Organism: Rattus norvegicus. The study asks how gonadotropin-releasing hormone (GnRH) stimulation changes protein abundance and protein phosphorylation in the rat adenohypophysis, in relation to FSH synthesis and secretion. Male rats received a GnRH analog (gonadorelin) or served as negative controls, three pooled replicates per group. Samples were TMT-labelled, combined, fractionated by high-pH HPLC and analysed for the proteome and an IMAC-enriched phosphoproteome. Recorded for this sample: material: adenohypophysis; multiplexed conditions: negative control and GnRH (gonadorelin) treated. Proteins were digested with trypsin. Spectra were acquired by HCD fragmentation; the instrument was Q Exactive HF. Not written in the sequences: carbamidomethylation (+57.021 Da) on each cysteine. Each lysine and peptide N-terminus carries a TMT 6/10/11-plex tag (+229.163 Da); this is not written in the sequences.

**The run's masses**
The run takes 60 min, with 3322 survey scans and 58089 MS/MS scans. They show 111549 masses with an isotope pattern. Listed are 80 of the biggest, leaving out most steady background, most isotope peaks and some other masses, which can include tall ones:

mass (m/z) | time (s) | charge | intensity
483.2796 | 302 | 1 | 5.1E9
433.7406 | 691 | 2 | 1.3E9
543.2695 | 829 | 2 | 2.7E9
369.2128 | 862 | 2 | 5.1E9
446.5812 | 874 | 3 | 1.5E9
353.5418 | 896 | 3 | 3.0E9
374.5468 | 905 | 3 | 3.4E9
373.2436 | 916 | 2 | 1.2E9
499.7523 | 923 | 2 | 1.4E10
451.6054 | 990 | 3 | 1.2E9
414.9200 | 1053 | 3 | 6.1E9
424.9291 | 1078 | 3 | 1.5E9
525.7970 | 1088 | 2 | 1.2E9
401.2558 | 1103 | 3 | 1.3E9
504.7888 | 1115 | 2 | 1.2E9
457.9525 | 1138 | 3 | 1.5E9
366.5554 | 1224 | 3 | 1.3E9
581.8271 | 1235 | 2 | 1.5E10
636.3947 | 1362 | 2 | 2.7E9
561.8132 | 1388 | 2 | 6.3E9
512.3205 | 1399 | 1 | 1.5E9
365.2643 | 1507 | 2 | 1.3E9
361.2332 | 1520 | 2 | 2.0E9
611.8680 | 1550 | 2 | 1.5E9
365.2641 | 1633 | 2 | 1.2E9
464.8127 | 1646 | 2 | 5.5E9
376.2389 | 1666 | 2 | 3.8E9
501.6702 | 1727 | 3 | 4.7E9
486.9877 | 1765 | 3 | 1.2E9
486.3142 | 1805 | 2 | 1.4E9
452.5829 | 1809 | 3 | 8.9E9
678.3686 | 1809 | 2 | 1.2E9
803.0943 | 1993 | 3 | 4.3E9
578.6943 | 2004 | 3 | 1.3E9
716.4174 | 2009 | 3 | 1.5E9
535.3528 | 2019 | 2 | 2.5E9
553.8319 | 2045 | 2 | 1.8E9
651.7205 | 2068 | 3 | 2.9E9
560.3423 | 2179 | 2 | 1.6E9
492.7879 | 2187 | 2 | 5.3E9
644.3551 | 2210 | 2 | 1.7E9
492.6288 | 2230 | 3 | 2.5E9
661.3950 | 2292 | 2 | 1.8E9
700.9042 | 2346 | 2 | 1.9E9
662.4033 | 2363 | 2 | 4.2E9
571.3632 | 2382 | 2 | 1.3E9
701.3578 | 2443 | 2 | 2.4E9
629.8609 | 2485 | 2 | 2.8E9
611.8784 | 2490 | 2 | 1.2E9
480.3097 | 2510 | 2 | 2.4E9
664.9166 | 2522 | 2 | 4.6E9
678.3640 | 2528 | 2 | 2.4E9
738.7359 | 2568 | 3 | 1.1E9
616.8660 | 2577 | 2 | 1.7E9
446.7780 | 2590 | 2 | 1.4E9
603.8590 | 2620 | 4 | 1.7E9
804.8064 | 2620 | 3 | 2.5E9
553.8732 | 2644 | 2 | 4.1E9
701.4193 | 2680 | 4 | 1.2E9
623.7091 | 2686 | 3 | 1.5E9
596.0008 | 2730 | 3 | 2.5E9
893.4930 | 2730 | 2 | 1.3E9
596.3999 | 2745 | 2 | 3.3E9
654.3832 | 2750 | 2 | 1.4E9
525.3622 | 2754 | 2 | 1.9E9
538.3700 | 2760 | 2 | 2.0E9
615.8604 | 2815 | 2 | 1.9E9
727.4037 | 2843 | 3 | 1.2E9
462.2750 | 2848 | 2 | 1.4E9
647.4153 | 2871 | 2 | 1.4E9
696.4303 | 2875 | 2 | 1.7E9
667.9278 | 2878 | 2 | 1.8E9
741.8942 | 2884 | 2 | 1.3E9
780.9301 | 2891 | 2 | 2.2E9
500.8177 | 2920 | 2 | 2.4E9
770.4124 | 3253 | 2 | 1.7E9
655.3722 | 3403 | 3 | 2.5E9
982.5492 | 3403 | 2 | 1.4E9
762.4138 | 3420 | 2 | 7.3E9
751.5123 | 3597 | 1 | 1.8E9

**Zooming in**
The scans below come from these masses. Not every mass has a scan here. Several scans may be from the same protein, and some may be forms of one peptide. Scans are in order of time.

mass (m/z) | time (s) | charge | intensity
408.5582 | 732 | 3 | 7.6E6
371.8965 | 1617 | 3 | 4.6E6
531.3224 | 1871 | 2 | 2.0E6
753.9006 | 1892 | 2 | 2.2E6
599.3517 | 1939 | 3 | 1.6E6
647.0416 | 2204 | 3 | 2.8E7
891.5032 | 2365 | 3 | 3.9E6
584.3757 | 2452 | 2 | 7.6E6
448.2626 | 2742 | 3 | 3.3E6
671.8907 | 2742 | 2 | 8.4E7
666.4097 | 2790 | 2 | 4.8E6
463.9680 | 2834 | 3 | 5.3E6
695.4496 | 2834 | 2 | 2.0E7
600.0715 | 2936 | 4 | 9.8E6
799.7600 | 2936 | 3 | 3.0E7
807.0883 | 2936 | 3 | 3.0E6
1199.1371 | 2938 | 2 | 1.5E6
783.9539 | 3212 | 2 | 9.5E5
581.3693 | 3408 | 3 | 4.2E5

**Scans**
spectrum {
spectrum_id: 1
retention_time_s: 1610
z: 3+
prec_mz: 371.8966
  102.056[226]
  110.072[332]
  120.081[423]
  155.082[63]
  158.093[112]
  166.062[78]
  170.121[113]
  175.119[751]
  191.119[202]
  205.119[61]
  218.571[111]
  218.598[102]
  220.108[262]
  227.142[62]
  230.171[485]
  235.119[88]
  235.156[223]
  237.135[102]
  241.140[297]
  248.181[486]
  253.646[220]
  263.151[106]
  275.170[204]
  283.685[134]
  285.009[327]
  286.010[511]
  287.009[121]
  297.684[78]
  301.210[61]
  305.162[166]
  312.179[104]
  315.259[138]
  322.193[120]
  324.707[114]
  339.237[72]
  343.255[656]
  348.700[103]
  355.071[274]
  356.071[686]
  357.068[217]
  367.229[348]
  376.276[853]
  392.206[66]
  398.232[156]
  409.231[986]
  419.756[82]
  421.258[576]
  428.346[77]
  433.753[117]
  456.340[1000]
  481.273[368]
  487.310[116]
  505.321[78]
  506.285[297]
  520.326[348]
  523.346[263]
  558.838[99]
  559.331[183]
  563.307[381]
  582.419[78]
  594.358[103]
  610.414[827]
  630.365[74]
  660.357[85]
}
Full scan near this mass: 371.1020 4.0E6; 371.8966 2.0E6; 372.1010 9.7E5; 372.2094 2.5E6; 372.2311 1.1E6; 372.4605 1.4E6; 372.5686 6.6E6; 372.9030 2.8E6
Match: HNLVVFR
ID confidence: almost certain
Peak identities: immonium H = 110.07 | immonium F = 120.08 | y1-17 = 158.09 | y1 = 175.12 | tag ion = 230.17 | b2^2+ = 241.14 | b3^2+ = 297.68 | y2-17 = 305.16 | y2 = 322.19 | a1 = 339.24 | b1 = 367.23 | y3 = 421.26 | b2 = 481.27 | y4 = 520.33 | b3 = 594.36
Probable second peptide in the scan: LLPGPPHR (3+), giving y2 = 312.18 | y3 = 409.23 | b2 = 456.34 | y4 = 506.29 | y5 = 563.31 | b4 = 610.41 | y6 = 660.36

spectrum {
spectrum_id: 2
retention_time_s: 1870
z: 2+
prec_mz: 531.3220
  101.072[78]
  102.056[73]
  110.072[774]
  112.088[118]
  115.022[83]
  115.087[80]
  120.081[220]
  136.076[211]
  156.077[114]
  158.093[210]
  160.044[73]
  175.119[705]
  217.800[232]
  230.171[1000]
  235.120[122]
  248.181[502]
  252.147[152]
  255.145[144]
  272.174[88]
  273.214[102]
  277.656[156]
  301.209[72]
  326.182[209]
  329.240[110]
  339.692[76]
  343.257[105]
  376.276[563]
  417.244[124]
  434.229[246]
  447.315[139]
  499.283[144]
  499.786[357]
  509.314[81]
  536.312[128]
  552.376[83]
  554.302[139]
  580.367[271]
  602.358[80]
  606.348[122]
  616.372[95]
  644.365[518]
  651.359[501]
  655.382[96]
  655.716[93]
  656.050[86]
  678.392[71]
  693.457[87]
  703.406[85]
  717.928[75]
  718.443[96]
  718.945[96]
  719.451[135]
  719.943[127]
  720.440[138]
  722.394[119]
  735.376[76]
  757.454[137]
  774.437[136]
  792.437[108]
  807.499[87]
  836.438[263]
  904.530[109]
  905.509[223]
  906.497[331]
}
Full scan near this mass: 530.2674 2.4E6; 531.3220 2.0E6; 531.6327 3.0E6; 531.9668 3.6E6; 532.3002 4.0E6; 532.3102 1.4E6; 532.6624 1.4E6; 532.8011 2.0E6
Match: AAMVTALR
ID confidence: highly likely
Peak identities: immonium R-17 = 112.09 | y1-17 = 158.09 | y1 = 175.12 | tag ion = 230.17 | a1 = 273.21 | b1 = 301.21 | b4 = 602.36 | b5 = 703.41 | b6 = 774.44

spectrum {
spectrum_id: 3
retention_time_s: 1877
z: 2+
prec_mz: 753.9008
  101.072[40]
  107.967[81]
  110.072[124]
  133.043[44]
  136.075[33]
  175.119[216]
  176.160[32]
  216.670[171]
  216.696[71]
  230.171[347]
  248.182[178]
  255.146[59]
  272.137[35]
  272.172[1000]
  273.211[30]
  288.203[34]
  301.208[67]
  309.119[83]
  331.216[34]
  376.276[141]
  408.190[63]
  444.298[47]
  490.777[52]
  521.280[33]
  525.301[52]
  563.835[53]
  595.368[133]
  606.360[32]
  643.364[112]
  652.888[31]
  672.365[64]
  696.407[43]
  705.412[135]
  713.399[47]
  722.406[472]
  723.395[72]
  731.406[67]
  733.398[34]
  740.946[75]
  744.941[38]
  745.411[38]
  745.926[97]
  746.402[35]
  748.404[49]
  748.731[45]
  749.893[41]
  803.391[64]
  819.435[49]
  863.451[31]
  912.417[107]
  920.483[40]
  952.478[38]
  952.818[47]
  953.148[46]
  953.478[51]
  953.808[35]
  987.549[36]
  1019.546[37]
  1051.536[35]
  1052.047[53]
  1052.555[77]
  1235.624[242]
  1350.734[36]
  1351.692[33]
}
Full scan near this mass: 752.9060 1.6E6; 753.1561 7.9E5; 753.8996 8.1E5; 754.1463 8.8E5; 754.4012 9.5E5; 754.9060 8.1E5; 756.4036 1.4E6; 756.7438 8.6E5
Match: ASHFFTVTDPR
ID confidence: almost certain
Peak identities: immonium H = 110.07 | y1 = 175.12 | tag ion = 230.17 | y2-17 = 255.15 | y2 = 272.17 | a1 = 273.21 | b1 = 301.21 | b3 = 525.30 | b4 = 672.37 | b5 = 819.44 | b6 = 920.48 | b7 = 1019.55 | b9 = 1235.62

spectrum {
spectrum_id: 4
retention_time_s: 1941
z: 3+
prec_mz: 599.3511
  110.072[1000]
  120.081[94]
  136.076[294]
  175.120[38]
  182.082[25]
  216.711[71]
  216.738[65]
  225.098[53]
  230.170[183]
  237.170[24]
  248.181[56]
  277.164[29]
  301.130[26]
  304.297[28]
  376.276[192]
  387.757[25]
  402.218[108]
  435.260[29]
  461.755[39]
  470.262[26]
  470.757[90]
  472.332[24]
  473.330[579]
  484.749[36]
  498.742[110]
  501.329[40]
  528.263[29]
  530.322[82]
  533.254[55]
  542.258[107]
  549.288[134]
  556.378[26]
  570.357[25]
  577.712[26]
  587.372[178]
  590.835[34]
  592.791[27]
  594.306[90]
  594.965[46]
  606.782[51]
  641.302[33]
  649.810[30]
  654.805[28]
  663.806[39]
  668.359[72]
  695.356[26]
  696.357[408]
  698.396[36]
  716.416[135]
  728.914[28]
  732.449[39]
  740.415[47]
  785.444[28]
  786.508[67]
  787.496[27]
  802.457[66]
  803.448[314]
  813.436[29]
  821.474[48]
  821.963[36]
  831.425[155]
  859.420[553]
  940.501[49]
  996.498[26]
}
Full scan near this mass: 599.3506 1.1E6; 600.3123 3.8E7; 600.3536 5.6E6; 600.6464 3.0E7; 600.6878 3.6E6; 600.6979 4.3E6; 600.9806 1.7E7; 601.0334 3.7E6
Match: unidentified
Seems to contain ions of: GDFFYHSENPK (3+), giving y1 = 376.28 | b2 = 402.22 | y2 = 473.33 | b3 = 549.29 | y3 = 587.37 | b4 = 696.36 | y4 = 716.42 | y5 = 803.45 | b5 = 859.42 | y6 = 940.50

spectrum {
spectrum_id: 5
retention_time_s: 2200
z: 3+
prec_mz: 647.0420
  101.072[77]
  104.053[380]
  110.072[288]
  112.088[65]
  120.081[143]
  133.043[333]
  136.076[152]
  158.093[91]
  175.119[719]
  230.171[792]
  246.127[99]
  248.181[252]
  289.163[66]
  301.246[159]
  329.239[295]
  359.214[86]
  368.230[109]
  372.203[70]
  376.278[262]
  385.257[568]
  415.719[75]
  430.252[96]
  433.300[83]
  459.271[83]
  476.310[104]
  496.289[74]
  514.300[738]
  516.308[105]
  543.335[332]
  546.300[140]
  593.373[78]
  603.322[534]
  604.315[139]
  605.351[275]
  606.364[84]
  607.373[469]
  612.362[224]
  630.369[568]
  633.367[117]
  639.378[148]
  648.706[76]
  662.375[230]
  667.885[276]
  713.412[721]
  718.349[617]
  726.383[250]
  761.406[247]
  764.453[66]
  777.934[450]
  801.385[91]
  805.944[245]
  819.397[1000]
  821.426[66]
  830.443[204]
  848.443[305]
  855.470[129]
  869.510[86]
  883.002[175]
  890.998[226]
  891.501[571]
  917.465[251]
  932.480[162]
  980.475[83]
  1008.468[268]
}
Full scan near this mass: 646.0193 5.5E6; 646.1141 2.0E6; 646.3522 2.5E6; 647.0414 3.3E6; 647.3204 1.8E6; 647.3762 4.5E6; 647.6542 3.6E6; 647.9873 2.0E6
Match: VFEGPPKPDEPLR
ID confidence: almost certain
Peak identities: immonium R-17 = 112.09 | immonium F = 120.08 | y1-17 = 158.09 | y1 = 175.12 | tag ion = 230.17 | a1 = 301.25 | b1 = 329.24 | y3-17 = 368.23 | y3 = 385.26 | b2 = 476.31 | y4-18 = 496.29 | y4 = 514.30 | b3 = 605.35 | b7^2+ = 607.37 | y9-18^2+ = 630.37 | y9^2+ = 639.38 | b4 = 662.38 | y10^2+ = 667.89 | b9^2+ = 713.41 | y6 = 726.38 | internal-PPKPD = 764.45 | b10^2+ = 777.93 | y12^2+ = 805.94 | b12^2+ = 883.00

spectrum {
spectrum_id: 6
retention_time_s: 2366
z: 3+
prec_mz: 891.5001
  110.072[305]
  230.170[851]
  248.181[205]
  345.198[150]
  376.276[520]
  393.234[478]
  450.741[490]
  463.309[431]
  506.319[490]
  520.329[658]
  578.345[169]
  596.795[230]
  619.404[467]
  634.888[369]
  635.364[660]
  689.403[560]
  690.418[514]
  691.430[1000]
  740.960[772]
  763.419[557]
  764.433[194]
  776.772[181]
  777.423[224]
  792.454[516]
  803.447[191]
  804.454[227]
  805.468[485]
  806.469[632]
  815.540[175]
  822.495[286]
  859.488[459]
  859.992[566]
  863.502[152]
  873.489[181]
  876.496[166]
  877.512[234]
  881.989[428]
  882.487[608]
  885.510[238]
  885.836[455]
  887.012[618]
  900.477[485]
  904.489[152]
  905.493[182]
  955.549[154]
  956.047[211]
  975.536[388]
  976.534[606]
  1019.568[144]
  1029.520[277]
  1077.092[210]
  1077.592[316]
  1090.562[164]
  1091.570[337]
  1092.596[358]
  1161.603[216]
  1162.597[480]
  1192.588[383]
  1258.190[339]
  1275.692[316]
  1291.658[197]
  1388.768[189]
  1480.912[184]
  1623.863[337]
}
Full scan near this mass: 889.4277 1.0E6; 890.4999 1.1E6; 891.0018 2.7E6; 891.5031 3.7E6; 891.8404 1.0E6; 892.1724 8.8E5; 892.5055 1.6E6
Match: DIKPENLLVYEHQDGSK
ID confidence: almost certain
Peak identities: immonium H = 110.07 | tag ion = 230.17 | b1 = 345.20 | y1 = 376.28 | y6^2+ = 450.74 | y2 = 463.31 | y3 = 520.33 | b6^2+ = 578.35 | y8^2+ = 596.80 | b7^2+ = 634.89 | y4 = 635.36 | b8^2+ = 691.43 | b9^2+ = 740.96 | y5 = 763.42 | y16^3+ = 776.77 | b3 = 815.54 | b10^2+ = 822.50 | parent-18^3+ = 885.51 | parent-17^3+ = 885.84 | b11^2+ = 887.01 | y6 = 900.48 | b12^2+ = 955.55 | b12^2+ M+1 = 956.05 | b13^2+ = 1019.57 | y7 = 1029.52 | b14^2+ = 1077.09 | b14^2+ M+1 = 1077.59 | y8 = 1192.59 | y9 = 1291.66 | b9 = 1480.91

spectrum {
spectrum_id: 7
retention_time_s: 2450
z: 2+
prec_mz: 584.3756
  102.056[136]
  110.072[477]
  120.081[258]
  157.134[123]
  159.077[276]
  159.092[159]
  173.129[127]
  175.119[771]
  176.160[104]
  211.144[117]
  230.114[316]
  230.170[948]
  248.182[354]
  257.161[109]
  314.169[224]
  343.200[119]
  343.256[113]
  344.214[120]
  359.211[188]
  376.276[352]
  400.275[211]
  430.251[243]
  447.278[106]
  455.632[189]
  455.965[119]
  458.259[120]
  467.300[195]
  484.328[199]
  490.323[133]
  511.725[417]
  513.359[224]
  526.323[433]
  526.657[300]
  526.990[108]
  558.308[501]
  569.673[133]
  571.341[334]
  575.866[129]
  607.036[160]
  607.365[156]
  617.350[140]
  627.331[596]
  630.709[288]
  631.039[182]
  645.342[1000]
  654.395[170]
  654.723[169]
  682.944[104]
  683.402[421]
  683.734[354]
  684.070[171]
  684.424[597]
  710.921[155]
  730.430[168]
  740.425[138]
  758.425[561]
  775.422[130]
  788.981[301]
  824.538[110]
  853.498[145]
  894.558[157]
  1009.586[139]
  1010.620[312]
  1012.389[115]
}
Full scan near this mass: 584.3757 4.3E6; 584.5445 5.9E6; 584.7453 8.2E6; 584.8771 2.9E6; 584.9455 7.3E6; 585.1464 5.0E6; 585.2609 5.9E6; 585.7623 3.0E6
Match: NNLIPIVR
ID confidence: almost certain
Peak identities: y1 = 175.12 | tag ion = 230.17 | y2-17 = 257.16 | b1 = 344.21 | b2 = 458.26 | y4-17 = 467.30 | y4 = 484.33 | b3 = 571.34 | parent-17^2+ = 575.87 | b4 = 684.42 | y7 = 824.54 | b6 = 894.56

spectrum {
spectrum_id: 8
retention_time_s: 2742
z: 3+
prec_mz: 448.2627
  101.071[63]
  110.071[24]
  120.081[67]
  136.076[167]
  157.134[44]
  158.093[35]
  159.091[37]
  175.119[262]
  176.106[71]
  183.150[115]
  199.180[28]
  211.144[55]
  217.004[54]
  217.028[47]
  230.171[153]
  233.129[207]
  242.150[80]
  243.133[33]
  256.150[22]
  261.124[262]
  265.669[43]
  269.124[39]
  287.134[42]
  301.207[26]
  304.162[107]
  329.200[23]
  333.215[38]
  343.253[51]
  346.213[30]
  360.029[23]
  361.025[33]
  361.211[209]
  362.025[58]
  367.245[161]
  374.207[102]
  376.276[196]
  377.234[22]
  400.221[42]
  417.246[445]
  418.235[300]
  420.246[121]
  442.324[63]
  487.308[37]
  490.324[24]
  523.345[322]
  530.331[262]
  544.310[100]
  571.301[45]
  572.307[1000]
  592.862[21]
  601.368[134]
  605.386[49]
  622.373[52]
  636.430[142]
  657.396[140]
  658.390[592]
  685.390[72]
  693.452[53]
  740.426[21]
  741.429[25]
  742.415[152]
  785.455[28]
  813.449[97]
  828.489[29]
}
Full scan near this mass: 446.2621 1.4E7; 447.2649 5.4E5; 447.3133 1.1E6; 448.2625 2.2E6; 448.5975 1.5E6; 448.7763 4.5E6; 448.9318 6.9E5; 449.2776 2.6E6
Match: MGPGIGAILER
ID confidence: almost certain
Peak identities: y1-17 = 158.09 | y1 = 175.12 | tag ion = 230.17 | internal-IGA = 242.15 | internal-LE = 243.13 | y4^2+ = 265.67 | y2-17 = 287.13 | y2 = 304.16 | a1 = 333.22 | b1 = 361.21 | y7-18^2+ = 377.23 | b2-18 = 400.22 | y3 = 417.25 | b2 = 418.24 | y4 = 530.33 | a4 = 544.31 | b4 = 572.31 | y5 = 601.37 | a5 = 657.40 | y6 = 658.39 | b5 = 685.39 | b6 = 742.42 | a7 = 785.46 | b7 = 813.45 | y8 = 828.49

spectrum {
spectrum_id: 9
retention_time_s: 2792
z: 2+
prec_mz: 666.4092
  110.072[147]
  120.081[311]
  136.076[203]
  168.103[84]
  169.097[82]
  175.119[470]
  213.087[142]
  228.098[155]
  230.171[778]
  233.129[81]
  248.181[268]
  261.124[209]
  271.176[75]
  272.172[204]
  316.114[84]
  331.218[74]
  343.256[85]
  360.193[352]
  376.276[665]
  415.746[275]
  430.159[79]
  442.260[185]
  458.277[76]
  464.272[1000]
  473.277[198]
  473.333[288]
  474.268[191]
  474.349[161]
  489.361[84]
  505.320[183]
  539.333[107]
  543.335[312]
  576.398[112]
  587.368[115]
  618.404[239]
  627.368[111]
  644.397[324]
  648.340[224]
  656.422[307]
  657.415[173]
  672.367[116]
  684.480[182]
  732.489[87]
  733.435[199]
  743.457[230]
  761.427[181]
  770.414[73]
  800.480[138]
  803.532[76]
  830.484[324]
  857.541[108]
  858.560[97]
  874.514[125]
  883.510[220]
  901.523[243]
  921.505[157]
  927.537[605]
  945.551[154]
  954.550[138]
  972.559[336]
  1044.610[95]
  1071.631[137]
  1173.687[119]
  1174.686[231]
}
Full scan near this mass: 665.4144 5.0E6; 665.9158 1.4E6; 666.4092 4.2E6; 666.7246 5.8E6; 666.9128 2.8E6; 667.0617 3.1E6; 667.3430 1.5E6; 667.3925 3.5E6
Match: TTTDIIAVLR
ID confidence: almost certain
Peak identities: y1 = 175.12 | tag ion = 230.17 | y2-17 = 271.18 | b1 = 331.22 | y8-17^2+ = 442.26 | a3 = 505.32 | b4 = 648.34 | parent-18^2+ = 657.42 | y6 = 684.48 | b5 = 761.43 | b6 = 874.51 | b7-18 = 927.54 | b7 = 945.55 | b8 = 1044.61
Probable second peptide in the scan: ALELSGTAVPPDLEK (3+), giving y1 = 376.28 | b3 = 543.34 | y3 = 618.40 | b4 = 656.42 | y4 = 733.44 | b5 = 743.46 | y5 = 830.48 | b7 = 901.52 | b8 = 972.56 | b9 = 1071.63

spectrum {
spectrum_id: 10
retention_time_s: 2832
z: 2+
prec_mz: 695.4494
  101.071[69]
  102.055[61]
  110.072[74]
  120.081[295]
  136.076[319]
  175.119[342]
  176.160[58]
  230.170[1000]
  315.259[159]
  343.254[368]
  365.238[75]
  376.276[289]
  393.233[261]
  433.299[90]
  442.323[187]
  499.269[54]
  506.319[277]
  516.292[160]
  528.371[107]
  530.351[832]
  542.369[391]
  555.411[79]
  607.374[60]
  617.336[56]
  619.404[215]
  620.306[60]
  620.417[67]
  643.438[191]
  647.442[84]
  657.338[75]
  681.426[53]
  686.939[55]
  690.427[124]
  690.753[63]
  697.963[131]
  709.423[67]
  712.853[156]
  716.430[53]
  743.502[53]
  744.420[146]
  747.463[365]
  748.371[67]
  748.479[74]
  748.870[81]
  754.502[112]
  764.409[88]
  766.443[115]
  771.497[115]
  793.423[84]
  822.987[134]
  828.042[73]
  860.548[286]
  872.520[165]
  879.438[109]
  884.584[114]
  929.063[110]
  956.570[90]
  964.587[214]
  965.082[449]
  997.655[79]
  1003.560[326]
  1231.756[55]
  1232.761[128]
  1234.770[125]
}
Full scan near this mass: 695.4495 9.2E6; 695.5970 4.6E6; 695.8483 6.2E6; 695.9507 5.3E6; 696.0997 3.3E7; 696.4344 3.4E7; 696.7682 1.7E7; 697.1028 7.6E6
Match: YLLQLPGK
ID confidence: almost certain
Peak identities: immonium Q = 101.07 | immonium Y = 136.08 | tag ion = 230.17 | a1 = 365.24 | y1 = 376.28 | b1 = 393.23 | y2 = 433.30 | b2 = 506.32 | y3 = 530.35 | b3 = 619.40 | y4 = 643.44 | parent-17^2+ = 686.94 | b4 = 747.46 | y5 = 771.50 | b5 = 860.55 | y6 = 884.58 | y7 = 997.66

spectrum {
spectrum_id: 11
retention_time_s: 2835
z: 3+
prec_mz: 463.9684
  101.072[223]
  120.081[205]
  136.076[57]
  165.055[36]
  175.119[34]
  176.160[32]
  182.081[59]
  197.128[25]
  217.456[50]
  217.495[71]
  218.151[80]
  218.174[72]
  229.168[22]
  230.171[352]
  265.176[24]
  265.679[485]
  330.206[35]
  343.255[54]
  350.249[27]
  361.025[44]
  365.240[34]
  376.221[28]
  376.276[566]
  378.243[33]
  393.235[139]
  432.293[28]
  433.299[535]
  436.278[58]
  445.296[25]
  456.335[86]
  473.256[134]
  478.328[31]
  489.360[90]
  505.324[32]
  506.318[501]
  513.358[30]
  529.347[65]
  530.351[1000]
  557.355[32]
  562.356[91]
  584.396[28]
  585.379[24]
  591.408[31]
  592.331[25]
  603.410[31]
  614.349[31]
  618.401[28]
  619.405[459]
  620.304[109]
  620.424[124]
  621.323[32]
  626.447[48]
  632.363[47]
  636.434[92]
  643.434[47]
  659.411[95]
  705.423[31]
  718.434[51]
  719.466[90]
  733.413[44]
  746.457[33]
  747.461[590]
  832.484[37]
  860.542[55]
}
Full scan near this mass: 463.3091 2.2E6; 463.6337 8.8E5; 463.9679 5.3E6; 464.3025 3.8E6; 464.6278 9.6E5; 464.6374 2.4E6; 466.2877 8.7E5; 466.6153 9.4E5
The same neutral mass as scan 10, in a different charge state and at about the same time. The peaks in common include that scan's b2, b3, b4, b5, y1, y2, y3 and y4.
Match: YLLQLPGK
ID confidence: almost certain
Peak identities: immonium Q = 101.07 | immonium Y = 136.08 | tag ion = 230.17 | y3^2+ = 265.68 | a1 = 365.24 | y1 = 376.28 | b1 = 393.24 | y2 = 433.30 | a2 = 478.33 | b2 = 506.32 | y3 = 530.35 | a3 = 591.41 | b3 = 619.41 | y4 = 643.43 | a4 = 719.47 | b4 = 747.46 | b5 = 860.54

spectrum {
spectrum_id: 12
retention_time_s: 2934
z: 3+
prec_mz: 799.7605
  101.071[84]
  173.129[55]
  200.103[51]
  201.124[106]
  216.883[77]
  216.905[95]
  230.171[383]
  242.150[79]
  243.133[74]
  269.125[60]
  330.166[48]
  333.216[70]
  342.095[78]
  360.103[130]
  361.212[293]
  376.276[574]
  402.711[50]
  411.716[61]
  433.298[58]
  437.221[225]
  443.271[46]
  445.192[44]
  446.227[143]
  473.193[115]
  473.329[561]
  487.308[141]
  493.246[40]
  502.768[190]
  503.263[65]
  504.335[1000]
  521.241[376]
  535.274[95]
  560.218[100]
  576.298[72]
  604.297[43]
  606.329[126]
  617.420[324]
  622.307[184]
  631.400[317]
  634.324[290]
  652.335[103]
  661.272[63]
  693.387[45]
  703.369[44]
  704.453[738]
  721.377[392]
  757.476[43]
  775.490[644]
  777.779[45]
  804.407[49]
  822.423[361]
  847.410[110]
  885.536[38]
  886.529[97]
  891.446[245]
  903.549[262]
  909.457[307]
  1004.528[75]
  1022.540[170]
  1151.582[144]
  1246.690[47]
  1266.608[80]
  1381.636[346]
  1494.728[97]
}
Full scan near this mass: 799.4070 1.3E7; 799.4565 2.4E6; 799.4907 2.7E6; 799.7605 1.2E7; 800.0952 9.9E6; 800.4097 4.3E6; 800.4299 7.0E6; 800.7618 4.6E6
Match: SSMSVTSLEDDLQASIQK
ID confidence: almost certain
Peak identities: immonium Q = 101.07 | internal-VT-28 = 173.13 | internal-QA = 200.10 | internal-VT = 201.12 | tag ion = 230.17 | internal-LQ = 242.15 | internal-LE = 243.13 | internal-SLE = 330.17 | internal-EDD-18 = 342.10 | internal-EDD = 360.10 | y1 = 376.28 | y6-18^2+ = 443.27 | internal-SLED = 445.19 | y2-17 = 487.31 | y2 = 504.34 | b3 = 535.27 | b4-18 = 604.30 | y3 = 617.42 | b4 = 622.31 | b5-18 = 703.37 | y4 = 704.45 | b5 = 721.38 | y5-18 = 757.48 | y5 = 775.49 | b6-18 = 804.41 | b6 = 822.42 | y6-18 = 885.54 | y6-17 = 886.53 | b7-18 = 891.45 | y6 = 903.55 | b7 = 909.46 | b8-18 = 1004.53 | b8 = 1022.54 | b9 = 1151.58 | y9 = 1246.69 | b10 = 1266.61 | b11 = 1381.64 | b12 = 1494.73

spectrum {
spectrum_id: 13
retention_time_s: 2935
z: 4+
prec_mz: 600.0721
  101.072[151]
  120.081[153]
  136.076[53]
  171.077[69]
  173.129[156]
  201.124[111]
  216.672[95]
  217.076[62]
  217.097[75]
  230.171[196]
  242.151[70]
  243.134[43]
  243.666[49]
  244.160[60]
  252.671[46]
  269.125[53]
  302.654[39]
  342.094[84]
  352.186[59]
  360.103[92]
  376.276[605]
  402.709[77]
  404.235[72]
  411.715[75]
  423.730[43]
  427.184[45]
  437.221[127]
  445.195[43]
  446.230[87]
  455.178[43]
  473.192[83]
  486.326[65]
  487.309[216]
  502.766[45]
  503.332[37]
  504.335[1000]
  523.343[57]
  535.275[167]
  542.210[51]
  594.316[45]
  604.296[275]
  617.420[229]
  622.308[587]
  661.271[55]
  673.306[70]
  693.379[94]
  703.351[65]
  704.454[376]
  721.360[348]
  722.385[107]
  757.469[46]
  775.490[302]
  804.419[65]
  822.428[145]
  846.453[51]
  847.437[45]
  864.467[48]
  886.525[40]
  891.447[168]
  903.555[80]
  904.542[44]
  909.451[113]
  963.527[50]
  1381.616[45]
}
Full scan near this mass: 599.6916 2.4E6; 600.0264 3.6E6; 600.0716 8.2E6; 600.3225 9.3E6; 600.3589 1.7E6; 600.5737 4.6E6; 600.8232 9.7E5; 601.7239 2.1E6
Same neutral mass as scan 12, at another charge and at about the same time. Recurring here: scan 12's b6, b7, y1, y2, y3, y4, y5 and y6.
Match: SSMSVTSLEDDLQASIQK
ID confidence: almost certain
Peak identities: immonium Q = 101.07 | internal-VT-28 = 173.13 | internal-VT = 201.12 | tag ion = 230.17 | internal-LQ = 242.15 | internal-LE = 243.13 | y2-17^2+ = 244.16 | y2^2+ = 252.67 | internal-EDD-18 = 342.09 | internal-EDD = 360.10 | y1 = 376.28 | b2 = 404.24 | internal-SLED = 445.20 | internal-LEDD = 473.19 | y2-18 = 486.33 | y2-17 = 487.31 | y2 = 504.34 | b3 = 535.28 | a4 = 594.32 | b4-18 = 604.30 | y3 = 617.42 | b4 = 622.31 | y4 = 704.45 | y5 = 775.49 | b6-18 = 804.42 | b6 = 822.43 | y6-17 = 886.53 | b7-18 = 891.45 | y6 = 903.56 | b7 = 909.45

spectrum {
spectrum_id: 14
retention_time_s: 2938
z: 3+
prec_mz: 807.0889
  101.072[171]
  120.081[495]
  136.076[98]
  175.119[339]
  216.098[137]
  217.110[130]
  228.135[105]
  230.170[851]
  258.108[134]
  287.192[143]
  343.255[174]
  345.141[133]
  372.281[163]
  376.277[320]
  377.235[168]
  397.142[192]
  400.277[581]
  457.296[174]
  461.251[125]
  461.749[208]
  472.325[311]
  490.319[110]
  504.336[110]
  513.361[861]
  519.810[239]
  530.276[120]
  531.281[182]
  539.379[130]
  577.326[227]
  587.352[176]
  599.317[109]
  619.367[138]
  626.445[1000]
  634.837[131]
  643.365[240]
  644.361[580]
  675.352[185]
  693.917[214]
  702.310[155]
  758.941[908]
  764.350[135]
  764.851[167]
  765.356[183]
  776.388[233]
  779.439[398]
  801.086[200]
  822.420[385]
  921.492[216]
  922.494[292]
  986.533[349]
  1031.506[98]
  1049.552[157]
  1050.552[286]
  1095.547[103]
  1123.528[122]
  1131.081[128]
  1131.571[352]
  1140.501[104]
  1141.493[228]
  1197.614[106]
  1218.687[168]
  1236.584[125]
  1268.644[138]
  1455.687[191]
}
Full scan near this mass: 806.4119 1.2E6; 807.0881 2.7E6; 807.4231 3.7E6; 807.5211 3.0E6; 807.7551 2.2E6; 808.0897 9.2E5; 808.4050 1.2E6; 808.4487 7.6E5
Match: unknown

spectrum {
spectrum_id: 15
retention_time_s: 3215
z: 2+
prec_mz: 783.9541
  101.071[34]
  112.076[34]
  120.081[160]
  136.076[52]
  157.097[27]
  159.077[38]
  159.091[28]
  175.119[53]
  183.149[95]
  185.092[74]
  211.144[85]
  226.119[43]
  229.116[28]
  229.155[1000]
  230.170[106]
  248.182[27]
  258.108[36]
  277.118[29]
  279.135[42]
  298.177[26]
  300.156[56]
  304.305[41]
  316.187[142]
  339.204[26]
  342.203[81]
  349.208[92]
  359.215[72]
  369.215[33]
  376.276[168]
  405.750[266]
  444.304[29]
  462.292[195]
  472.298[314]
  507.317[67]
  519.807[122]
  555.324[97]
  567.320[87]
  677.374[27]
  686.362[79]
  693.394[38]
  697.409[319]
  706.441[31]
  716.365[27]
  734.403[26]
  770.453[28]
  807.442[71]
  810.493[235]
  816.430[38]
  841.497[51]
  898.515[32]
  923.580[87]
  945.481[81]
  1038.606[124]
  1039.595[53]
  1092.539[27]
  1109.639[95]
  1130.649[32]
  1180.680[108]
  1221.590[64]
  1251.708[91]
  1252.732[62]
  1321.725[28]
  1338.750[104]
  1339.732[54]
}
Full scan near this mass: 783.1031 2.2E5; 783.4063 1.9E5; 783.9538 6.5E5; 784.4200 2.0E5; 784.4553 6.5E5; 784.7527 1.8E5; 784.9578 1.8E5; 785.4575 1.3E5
Match: EIPQLLDAAASPL
ID confidence: almost certain
Peak identities: immonium Q = 101.07 | internal-SP-28 = 157.10 | internal-AS = 159.08 | internal-SP = 185.09 | y2-18 = 211.14 | internal-PQ = 226.12 | y2 = 229.16 | tag ion = 230.17 | internal-DAA = 258.11 | y3-18 = 298.18 | internal-LDA = 300.16 | y3 = 316.19 | internal-IPQ = 339.20 | internal-LLD = 342.20 | b1 = 359.22 | y4-18 = 369.22 | a2 = 444.30 | b2 = 472.30 | b4 = 697.41 | b5 = 810.49 | b6 = 923.58 | b7 = 1038.61 | b8 = 1109.64 | b9 = 1180.68 | b10 = 1251.71 | b11-17 = 1321.73 | b11 = 1338.75

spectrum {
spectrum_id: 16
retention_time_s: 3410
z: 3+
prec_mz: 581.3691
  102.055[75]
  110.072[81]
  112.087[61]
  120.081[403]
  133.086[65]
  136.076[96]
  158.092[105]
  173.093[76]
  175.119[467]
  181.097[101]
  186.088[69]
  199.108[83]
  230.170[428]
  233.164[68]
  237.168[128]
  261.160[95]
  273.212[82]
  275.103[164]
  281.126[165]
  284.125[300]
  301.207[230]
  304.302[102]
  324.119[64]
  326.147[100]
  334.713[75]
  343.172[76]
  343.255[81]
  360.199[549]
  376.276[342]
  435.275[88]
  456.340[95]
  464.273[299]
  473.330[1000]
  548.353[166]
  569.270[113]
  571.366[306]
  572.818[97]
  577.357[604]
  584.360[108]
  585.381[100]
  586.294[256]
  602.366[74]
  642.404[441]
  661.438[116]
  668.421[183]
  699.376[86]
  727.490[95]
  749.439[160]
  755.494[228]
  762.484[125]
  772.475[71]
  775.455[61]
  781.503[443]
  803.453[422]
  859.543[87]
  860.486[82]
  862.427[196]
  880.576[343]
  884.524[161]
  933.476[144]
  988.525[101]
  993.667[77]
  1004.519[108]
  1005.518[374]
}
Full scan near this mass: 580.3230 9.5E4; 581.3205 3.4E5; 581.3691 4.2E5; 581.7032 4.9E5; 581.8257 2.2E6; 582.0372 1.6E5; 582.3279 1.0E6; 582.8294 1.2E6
Match: LLDPLVLFEPK
ID confidence: almost certain
Peak identities: immonium E = 102.06 | immonium F = 120.08 | tag ion = 230.17 | y2^2+ = 237.17 | b1 = 343.26 | y1 = 376.28 | b2 = 456.34 | y2 = 473.33 | b3 = 571.37 | y3-18 = 584.36 | y3 = 602.37 | b4 = 668.42 | y4 = 749.44 | b5 = 781.50 | b6 = 880.58

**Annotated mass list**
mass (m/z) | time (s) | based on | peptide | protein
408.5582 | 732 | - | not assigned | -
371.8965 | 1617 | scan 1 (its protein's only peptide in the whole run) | HNLVVFR | Ift56 (rests on one peptide)
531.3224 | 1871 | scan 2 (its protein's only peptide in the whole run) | AAMVTALR | Inhbb (rests on one peptide)
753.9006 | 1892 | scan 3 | ASHFFTVTDPR | a variant or close relative of Sfxn1
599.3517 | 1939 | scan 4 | not assigned | -
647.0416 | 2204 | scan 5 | VFEGPPKPDEPLR | Nceh1
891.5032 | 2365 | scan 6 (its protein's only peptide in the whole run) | DIKPENLLVYEHQDGSK | Dclk1 (rests on one peptide)
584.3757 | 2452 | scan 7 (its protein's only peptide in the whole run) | NNLIPIVR | Slc4a8 (rests on one peptide)
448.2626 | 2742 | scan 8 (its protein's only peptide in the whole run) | MGPGIGAILER | Myef2 (rests on one peptide)
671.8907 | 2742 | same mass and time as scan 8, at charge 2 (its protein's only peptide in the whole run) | MGPGIGAILER | Myef2 (rests on one peptide)
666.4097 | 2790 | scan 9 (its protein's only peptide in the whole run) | TTTDIIAVLR | Abcg3l2 (rests on one peptide)
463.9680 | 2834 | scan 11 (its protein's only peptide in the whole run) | YLLQLPGK | Ggps1 (rests on one peptide)
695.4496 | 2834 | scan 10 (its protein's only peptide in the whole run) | YLLQLPGK | Ggps1 (rests on one peptide)
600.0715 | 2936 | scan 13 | SSMSVTSLEDDLQASIQK | Sfxn1
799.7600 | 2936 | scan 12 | SSMSVTSLEDDLQASIQK | Sfxn1
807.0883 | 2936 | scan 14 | not assigned | -
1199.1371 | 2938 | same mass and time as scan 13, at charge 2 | SSMSVTSLEDDLQASIQK | Sfxn1
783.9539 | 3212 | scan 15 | EIPQLLDAAASPL | Nceh1
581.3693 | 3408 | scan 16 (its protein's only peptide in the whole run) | LLDPLVLFEPK | Saa4 (rests on one peptide)

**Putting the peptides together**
- Scans 3, 12 and 13: 2 peptides of Sideroflexin-1 (Sfxn1, Q63965) or of its close relatives.
- Scans 5 and 15: 2 peptides of Neutral cholesterol ester hydrolase 1 (Nceh1, B2GV54). These scans cover residues 94-106 and 315-327 of its 408 residues.